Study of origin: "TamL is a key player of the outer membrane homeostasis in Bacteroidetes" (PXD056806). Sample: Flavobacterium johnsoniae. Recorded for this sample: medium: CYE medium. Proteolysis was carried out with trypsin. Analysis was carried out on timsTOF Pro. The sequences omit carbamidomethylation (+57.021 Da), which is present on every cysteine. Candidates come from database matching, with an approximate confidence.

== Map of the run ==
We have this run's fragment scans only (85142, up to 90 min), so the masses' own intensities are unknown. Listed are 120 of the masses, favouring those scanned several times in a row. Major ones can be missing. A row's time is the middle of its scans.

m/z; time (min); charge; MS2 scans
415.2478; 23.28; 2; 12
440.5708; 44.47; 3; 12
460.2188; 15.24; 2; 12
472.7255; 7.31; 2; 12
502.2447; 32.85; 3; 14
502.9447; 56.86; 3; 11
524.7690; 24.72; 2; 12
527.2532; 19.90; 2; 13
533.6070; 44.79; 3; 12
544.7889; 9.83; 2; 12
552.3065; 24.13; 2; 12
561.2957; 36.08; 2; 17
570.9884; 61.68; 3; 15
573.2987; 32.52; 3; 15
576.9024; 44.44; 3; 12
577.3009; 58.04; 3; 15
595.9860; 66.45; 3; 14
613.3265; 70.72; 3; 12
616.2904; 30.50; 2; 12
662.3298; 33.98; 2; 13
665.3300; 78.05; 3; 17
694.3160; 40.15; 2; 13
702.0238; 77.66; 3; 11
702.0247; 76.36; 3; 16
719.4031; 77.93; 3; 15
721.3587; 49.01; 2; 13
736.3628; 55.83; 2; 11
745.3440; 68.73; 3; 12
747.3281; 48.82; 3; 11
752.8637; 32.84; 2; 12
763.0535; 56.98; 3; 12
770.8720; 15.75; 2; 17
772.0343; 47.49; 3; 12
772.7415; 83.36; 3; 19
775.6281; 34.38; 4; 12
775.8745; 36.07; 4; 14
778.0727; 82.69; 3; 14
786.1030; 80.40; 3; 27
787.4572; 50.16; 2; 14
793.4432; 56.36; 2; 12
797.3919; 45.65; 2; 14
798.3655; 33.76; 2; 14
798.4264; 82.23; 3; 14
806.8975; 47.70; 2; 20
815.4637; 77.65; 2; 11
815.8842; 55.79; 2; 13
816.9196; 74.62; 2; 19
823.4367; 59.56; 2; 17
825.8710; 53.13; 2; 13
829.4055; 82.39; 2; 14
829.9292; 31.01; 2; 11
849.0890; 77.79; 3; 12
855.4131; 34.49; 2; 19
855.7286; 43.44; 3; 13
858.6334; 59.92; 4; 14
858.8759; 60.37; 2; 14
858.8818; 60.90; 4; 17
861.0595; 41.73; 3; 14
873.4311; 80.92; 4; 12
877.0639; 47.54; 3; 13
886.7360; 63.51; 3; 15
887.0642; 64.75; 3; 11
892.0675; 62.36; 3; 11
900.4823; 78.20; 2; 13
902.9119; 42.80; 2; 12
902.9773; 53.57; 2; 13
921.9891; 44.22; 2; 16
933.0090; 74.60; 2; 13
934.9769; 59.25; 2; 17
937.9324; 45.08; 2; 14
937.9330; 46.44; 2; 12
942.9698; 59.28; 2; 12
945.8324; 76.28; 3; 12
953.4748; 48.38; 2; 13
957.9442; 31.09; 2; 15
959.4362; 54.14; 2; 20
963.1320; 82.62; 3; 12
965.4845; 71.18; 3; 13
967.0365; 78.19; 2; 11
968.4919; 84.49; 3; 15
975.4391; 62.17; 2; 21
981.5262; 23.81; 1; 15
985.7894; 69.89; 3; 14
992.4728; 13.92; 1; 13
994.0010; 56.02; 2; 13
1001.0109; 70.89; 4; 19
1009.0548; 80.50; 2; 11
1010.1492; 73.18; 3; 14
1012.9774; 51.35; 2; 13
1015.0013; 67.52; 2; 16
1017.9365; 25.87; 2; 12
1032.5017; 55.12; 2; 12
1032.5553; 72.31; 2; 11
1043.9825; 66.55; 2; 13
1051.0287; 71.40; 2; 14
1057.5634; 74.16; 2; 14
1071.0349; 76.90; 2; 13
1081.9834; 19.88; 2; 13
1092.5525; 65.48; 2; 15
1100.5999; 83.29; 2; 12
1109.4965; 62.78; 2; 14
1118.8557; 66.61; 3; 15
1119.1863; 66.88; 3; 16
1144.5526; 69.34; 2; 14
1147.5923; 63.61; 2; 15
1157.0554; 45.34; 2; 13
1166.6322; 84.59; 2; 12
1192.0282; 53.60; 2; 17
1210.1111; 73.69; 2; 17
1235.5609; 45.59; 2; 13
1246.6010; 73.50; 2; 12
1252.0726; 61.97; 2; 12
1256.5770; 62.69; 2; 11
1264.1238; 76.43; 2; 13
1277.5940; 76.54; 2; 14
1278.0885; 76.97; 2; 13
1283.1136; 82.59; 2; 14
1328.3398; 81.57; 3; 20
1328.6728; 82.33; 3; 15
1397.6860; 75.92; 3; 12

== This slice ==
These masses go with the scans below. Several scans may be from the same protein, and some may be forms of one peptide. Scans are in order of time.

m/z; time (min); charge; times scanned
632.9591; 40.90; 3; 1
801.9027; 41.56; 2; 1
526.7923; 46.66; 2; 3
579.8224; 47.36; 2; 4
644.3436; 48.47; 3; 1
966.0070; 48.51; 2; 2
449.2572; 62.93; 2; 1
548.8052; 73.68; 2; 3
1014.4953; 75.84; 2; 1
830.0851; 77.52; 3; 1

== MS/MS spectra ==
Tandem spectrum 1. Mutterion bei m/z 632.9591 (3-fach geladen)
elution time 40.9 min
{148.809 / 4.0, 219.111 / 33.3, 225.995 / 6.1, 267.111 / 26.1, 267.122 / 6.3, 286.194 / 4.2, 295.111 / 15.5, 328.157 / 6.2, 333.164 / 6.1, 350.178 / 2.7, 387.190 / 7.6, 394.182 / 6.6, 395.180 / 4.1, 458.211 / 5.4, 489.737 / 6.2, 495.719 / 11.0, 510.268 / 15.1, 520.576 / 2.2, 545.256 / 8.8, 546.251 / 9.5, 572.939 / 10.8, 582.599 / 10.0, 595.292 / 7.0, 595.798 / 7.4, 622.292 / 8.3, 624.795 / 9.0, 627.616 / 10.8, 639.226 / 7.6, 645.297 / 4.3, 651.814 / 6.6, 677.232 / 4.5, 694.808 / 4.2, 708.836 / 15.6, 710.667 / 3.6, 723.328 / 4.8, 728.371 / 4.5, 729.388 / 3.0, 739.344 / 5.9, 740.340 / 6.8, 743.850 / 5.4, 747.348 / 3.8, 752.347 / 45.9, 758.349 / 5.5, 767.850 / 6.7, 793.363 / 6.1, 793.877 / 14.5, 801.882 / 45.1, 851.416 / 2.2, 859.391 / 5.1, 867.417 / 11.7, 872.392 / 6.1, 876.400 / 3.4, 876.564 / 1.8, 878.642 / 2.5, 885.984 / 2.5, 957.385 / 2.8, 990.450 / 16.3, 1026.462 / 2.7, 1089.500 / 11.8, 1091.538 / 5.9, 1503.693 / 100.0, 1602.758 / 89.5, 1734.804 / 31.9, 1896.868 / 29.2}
Putative peptide: YMVSNNVVNHNDFTSR
Probability correct: 99%
Other possibilities: none
Protein: Uncharacterized conserved protein YkwD, contains CAP (CSP/antigen 5/PR1) domain (SAMN05444388_10210, A0A1M6XVB7)
Annotation: a2 = 267.111, b2 = 295.111, b3 = 394.182, y8++ = 495.719, y4 = 510.268, y9++ = 545.256, y11++ = 651.814, y12++ = 708.836, y6 = 739.344, y13-NH3++ = 743.850, y13++ = 752.347, b13++ = 767.850, y14-NH3++ = 793.363, y14++ = 801.882, y15++ = 867.417, y7 = 876.400, y8 = 990.450, y9 = 1089.500, y13 = 1503.693, y14 = 1602.758, parent = 1896.868

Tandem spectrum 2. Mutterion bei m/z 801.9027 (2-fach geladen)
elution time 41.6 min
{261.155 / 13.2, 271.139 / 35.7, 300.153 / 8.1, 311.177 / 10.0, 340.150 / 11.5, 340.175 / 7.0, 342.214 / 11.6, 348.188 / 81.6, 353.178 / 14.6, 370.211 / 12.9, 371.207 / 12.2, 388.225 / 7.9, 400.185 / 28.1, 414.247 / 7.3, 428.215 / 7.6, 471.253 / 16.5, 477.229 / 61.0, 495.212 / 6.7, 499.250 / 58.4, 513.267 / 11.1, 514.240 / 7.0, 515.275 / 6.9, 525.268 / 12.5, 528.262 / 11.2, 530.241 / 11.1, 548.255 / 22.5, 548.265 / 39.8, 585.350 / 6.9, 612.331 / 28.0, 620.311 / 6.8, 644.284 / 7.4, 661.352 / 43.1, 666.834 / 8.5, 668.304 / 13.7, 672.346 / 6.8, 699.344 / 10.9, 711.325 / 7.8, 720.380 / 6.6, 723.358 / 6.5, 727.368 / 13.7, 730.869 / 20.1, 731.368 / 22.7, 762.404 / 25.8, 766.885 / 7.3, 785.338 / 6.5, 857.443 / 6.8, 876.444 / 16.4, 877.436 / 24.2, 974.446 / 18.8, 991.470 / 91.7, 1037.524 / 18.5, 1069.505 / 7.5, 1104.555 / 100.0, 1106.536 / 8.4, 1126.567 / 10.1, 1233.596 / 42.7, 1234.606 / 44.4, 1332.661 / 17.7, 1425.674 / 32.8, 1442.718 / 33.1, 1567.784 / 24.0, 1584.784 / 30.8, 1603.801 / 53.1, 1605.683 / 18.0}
Putative peptide: AAQVELDNTLAESNK
Probability correct: 99%
Other possibilities: none
Protein: Serine--tRNA ligase (SAMN05444388_10839, A0A1M5R7Y6)
Annotation: y2 = 261.155, b3 = 271.139, a4 = 342.214, y3 = 348.188, b4-NH3 = 353.178, b4 = 370.211, internal AQVE = 428.215, a5 = 471.253, y4 = 477.229, b5 = 499.250, y5 = 548.265, b6 = 612.331, y6 = 661.352, y12++ = 666.834, b7 = 727.368, y13++ = 730.869, y13++ isotope = 731.368, y7 = 762.404, y8 = 876.444, y9-NH3 = 974.446, y9 = 991.470, b10-H2O = 1037.524, y10 = 1104.555, b11 = 1126.567, y11 = 1233.596, y11 isotope = 1234.606, y12 = 1332.661, y13-H2O = 1442.718

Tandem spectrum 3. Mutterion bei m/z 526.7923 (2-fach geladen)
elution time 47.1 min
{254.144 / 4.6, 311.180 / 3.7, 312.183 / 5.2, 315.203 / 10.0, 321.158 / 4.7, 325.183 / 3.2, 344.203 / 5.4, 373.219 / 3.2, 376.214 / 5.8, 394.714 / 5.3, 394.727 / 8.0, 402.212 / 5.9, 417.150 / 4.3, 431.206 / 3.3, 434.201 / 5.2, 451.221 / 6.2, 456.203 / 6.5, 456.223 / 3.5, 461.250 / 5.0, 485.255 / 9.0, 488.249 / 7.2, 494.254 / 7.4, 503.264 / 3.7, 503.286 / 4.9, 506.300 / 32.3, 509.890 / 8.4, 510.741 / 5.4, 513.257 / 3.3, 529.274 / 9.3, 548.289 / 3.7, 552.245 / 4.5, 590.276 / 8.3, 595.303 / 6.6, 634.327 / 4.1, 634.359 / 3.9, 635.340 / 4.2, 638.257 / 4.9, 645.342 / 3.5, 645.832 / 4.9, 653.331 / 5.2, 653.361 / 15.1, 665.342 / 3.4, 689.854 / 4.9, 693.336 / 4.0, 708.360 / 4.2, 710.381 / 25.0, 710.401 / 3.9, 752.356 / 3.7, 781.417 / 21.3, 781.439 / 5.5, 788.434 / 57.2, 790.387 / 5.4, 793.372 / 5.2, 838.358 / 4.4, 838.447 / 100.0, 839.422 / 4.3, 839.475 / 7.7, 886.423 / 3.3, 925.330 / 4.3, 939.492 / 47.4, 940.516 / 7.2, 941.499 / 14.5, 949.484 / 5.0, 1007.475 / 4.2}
Putative peptide: ITGAGFPVYK
Probability correct: 99%
Other possibilities: none
Protein: Serine--tRNA ligase (SAMN05444388_10839, A0A1M5R7Y6)
Annotation: b4-H2O = 325.183, y9-H2O++ = 461.250, y4 = 506.300, b6-H2O = 529.274, y5 = 653.361, y6 = 710.381, y7 = 781.417, y8 = 838.447, y9 = 939.492

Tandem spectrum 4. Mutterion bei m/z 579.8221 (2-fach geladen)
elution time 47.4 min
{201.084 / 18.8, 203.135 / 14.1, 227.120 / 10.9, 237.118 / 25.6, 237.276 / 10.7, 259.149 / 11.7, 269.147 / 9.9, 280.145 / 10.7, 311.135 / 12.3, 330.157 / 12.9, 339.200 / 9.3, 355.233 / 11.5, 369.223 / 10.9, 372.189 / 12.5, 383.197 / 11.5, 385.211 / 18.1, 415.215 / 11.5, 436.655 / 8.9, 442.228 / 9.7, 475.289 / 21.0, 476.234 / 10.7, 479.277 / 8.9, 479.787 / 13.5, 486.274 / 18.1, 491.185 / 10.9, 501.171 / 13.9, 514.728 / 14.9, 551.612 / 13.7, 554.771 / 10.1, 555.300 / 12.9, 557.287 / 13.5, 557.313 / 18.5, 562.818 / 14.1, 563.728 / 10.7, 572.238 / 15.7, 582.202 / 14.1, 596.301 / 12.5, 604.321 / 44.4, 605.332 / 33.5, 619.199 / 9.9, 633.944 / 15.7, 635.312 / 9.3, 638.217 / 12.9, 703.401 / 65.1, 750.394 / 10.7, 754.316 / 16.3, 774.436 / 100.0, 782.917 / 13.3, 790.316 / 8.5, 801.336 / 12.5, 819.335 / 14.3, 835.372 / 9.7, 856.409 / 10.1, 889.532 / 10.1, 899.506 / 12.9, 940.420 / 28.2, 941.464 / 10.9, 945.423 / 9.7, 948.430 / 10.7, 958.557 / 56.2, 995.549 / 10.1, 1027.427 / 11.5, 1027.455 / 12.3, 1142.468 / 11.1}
Putative peptide: AEALAVELTNK
Probability correct: 99%
Other possibilities: none
Protein: Serine--tRNA ligase (SAMN05444388_10839, A0A1M5R7Y6)
Annotation: b2 = 201.084, internal ALAV = 355.233, b4 = 385.211, y4 = 475.289, y9++ = 479.787, y5 = 604.321, y6 = 703.401, y7 = 774.436, y9 = 958.557

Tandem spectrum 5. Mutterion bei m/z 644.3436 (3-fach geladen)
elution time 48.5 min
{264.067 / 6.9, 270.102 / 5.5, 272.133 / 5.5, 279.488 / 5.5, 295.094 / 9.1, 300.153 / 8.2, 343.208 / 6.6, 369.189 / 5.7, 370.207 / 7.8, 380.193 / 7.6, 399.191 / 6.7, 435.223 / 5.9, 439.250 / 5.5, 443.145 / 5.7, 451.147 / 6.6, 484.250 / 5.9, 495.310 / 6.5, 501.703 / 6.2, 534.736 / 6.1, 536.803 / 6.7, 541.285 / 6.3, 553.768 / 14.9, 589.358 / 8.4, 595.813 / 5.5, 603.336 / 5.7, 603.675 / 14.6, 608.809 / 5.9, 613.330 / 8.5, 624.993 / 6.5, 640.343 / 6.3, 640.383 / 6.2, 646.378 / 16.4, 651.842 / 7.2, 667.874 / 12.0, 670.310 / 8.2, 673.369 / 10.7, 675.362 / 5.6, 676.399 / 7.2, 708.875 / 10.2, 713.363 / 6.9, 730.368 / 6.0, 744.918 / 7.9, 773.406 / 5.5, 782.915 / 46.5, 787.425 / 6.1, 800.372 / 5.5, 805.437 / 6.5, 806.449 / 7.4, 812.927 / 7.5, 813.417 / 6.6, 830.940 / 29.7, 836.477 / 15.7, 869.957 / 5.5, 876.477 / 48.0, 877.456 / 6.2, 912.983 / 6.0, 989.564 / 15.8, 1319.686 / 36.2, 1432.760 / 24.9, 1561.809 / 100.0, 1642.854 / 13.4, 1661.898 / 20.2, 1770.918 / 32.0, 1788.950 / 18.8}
Relative to scan 2, this peptide measures about 328.22 Da heavier. Recurring here: that scan's b4. Moved by the same mass: that scan's y3 to 676.399 (y6 here), y4 to 805.437 (y7 here), y5 to 876.477 (y8 here), y6 to 989.564 (y9 here), y9 to 1319.686 (y12 here).
Putative peptide: AAQVELDNTLAESNKLSK
Probability correct: 99%
Other possibilities: none
Protein: Serine--tRNA ligase (SAMN05444388_10839, A0A1M5R7Y6)
Annotation: b4 = 370.207, y10-H2O++ = 536.803, y5 = 589.358, y6 = 676.399, y7-H2O = 787.425, y7 = 805.437, y15++ = 830.940, y8 = 876.477, y9 = 989.564, y12 = 1319.686, y13 = 1432.760, y14 = 1561.809, y15-H2O = 1642.854, y16-H2O = 1770.918, y16 = 1788.950

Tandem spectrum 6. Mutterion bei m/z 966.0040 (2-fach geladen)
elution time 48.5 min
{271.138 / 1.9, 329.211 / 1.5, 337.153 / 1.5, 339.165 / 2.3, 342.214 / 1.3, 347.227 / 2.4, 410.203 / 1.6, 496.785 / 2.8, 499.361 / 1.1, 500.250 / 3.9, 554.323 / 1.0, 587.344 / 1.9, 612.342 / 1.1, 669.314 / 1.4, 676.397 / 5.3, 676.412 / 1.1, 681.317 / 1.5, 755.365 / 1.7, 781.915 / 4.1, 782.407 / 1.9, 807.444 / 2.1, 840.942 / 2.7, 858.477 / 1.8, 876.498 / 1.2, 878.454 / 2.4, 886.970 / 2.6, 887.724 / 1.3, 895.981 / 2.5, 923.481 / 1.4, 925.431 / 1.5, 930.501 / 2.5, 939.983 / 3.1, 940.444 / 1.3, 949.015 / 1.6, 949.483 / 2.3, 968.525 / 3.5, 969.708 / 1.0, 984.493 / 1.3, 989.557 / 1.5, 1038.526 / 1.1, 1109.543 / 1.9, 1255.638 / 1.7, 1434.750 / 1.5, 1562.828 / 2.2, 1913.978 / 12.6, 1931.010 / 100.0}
Against scan 2, this peptide measures about 328.20 Da heavier. Recurring here: scan 2's b3 and b6. Shifted by that mass: that scan's y3 to 676.397 (y6 here), y6 to 989.557 (y9 here).
Putative peptide: AAQVELDNTLAESNKLSK
Probability correct: 90%
Other possibilities: none
Protein: Serine--tRNA ligase (SAMN05444388_10839, A0A1M5R7Y6)
Annotation: b3 = 271.138, y3 = 347.227, b6 = 612.342, y6 = 676.397, b16-NH3++ = 840.942, y8-H2O = 858.477, b9-NH3 = 925.431, y17++ = 930.501, y9 = 989.557, b10-NH3 = 1038.526, b11-NH3 = 1109.543, b12 = 1255.638, parent = 1931.010

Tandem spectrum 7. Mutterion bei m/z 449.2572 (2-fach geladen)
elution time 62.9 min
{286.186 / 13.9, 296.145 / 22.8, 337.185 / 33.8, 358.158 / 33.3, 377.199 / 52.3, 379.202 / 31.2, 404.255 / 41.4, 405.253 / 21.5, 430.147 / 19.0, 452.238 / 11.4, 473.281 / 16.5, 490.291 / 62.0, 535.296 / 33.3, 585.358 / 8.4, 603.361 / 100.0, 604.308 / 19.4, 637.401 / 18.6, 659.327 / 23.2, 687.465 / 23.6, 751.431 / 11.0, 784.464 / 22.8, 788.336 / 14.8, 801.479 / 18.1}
Putative peptide: FFILTEK
Probability correct: 95%
Other possibilities: none
Protein: Integral membrane protein TerC (Fjoh_2343, A5FHE0)
Annotation: y3 = 377.199, y4 = 490.291, y5-H2O = 585.358, y5 = 603.361

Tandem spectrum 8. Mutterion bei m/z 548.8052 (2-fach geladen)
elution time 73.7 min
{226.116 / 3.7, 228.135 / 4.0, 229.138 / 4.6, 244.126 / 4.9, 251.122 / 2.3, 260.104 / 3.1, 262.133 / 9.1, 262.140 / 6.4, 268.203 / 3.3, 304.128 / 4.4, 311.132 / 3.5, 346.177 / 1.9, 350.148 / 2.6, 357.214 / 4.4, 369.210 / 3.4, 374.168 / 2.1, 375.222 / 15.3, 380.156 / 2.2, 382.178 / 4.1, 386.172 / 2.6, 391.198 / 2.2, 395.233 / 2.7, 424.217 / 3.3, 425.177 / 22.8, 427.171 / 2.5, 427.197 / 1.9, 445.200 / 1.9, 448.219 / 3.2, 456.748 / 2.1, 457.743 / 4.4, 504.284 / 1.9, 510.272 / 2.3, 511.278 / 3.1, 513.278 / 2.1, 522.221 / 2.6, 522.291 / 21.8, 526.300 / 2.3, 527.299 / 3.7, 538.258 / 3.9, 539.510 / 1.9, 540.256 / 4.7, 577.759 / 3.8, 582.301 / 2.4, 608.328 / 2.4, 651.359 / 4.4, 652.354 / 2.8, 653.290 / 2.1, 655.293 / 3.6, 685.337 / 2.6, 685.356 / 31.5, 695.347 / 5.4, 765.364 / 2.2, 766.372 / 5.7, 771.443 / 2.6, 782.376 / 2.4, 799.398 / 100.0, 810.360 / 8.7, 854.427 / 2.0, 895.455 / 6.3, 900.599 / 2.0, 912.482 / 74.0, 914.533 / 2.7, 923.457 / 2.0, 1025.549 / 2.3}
Putative peptide: ALINYFLDK
Probability correct: 99%
Other possibilities: none
Protein: Serine--tRNA ligase (SAMN05444388_10839, A0A1M5R7Y6)
Annotation: internal IN = 228.135, y2-H2O = 244.126, y2 = 262.140, y3-H2O = 357.214, y3 = 375.222, y6-H2O++ = 391.198, b4-NH3 = 395.233, y7++ = 456.748, y4-H2O = 504.284, y8++ = 513.278, y4 = 522.291, y5 = 685.356, y6-NH3 = 782.376, y6 = 799.398, y7-NH3 = 895.455, y7 = 912.482, y8 = 1025.549

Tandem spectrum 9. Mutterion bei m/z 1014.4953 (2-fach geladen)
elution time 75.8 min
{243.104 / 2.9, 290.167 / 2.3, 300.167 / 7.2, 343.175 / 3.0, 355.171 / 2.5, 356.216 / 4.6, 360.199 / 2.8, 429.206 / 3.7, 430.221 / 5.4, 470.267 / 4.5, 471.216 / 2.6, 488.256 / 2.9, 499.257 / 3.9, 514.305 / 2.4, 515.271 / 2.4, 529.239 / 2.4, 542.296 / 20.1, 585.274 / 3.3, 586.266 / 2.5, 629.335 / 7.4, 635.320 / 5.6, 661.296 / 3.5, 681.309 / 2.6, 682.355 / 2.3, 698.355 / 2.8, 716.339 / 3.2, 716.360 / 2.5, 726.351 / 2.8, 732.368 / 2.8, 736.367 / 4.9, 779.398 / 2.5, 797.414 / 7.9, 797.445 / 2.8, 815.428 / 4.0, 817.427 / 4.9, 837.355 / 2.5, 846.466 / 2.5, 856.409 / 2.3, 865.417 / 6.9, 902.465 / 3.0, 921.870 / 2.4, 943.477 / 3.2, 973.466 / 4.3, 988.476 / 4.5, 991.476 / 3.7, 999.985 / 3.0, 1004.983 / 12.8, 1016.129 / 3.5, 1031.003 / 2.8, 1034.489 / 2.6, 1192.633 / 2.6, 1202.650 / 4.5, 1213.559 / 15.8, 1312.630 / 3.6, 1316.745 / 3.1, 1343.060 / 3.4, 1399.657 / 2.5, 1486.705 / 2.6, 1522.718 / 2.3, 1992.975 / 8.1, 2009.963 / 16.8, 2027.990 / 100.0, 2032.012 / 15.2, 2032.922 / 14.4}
Putative peptide: WLEISSVSNFETFQANR
Probability correct: 99%
Other possibilities: none
Protein: Serine--tRNA ligase (SAMN05444388_10839, A0A1M5R7Y6)
Annotation: b2 = 300.167, y3-NH3 = 343.175, internal LEI = 356.216, y3 = 360.199, b3 = 429.206, y4 = 488.256, a4 = 514.305, b4 = 542.296, b5 = 629.335, y5 = 635.320, b6-H2O = 698.355, b6 = 716.360, y6 = 736.367, b7-H2O = 797.414, b7 = 815.428, y15-NH3++ = 856.409, y7 = 865.417, b8 = 902.465, y10 = 1213.559, y11 = 1312.630, y12 = 1399.657, y13 = 1486.705, b13-H2O = 1522.718, parent = 2027.990

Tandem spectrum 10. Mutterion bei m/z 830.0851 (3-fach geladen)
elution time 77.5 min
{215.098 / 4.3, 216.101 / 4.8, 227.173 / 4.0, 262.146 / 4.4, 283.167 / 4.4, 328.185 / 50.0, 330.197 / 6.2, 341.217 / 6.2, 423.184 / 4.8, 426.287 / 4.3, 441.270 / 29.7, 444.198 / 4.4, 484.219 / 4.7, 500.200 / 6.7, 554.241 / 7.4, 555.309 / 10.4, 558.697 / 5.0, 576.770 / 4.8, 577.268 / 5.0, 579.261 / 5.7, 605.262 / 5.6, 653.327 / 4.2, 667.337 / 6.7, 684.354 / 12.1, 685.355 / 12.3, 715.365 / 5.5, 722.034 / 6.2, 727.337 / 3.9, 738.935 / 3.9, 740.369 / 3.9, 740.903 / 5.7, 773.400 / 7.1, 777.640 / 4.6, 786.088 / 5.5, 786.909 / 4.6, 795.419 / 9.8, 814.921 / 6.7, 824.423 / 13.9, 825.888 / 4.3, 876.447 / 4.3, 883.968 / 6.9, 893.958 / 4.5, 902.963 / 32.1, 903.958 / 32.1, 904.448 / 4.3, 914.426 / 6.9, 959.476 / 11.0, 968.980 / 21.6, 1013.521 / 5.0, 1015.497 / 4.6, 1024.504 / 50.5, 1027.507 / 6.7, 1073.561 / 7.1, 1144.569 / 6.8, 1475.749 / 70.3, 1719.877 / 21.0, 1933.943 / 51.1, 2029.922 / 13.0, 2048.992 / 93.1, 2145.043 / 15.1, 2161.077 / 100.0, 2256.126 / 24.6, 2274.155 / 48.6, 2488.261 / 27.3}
Putative peptide: DVILNESELPILHTAYTPCFR
Probability correct: 90%
Other possibilities: none
Protein: Serine--tRNA ligase (SAMN05444388_10839, A0A1M5R7Y6)
Annotation: b2 = 215.098, b3 = 328.185, internal ILN = 341.217, b4 = 441.270, b5 = 555.309, y9++ = 576.770, y9++ isotope = 577.268, y4 = 579.261, b6-NH3 = 667.337, b6 = 684.354, b15-NH3++ = 814.921, parent-NH3+++ = 824.423, y15-H2O++ = 893.958, y15++ = 902.963, y7 = 914.426, b9 = 1013.521, y17-H2O++ = 1015.497, y17++ = 1024.504, y12 = 1475.749, y16 = 1933.943, y18 = 2161.077, y19-H2O = 2256.126, y19 = 2274.155, parent = 2488.261

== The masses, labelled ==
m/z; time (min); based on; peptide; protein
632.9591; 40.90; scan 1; YMVSNNVVNHNDFTSR; Uncharacterized conserved protein YkwD, contains CAP (CSP/antigen 5/PR1) domain (A0A1M6XVB7)
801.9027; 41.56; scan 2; AAQVELDNTLAESNK; Serine--tRNA ligase (A0A1M5R7Y6)
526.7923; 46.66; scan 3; ITGAGFPVYK; Serine--tRNA ligase (A0A1M5R7Y6)
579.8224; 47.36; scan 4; AEALAVELTNK; Serine--tRNA ligase (A0A1M5R7Y6)
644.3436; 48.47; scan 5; AAQVELDNTLAESNKLSK; Serine--tRNA ligase (A0A1M5R7Y6)
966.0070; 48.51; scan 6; AAQVELDNTLAESNKLSK; Serine--tRNA ligase (A0A1M5R7Y6)
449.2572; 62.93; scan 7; FFILTEK; Integral membrane protein TerC (A5FHE0)
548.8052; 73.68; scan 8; ALINYFLDK; Serine--tRNA ligase (A0A1M5R7Y6)
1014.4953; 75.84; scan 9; WLEISSVSNFETFQANR; Serine--tRNA ligase (A0A1M5R7Y6)
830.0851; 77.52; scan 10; DVILNESELPILHTAYTPCFR; Serine--tRNA ligase (A0A1M5R7Y6)

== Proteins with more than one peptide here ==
- Scans 2, 3, 4, 5, 6, 8, 9 and 10: 7 peptides of Serine--tRNA ligase (SAMN05444388_10839, A0A1M5R7Y6). These scans cover residues 41-58, 93-103, 161-170, 179-187, 244-264 and 349-365 of its 423 residues.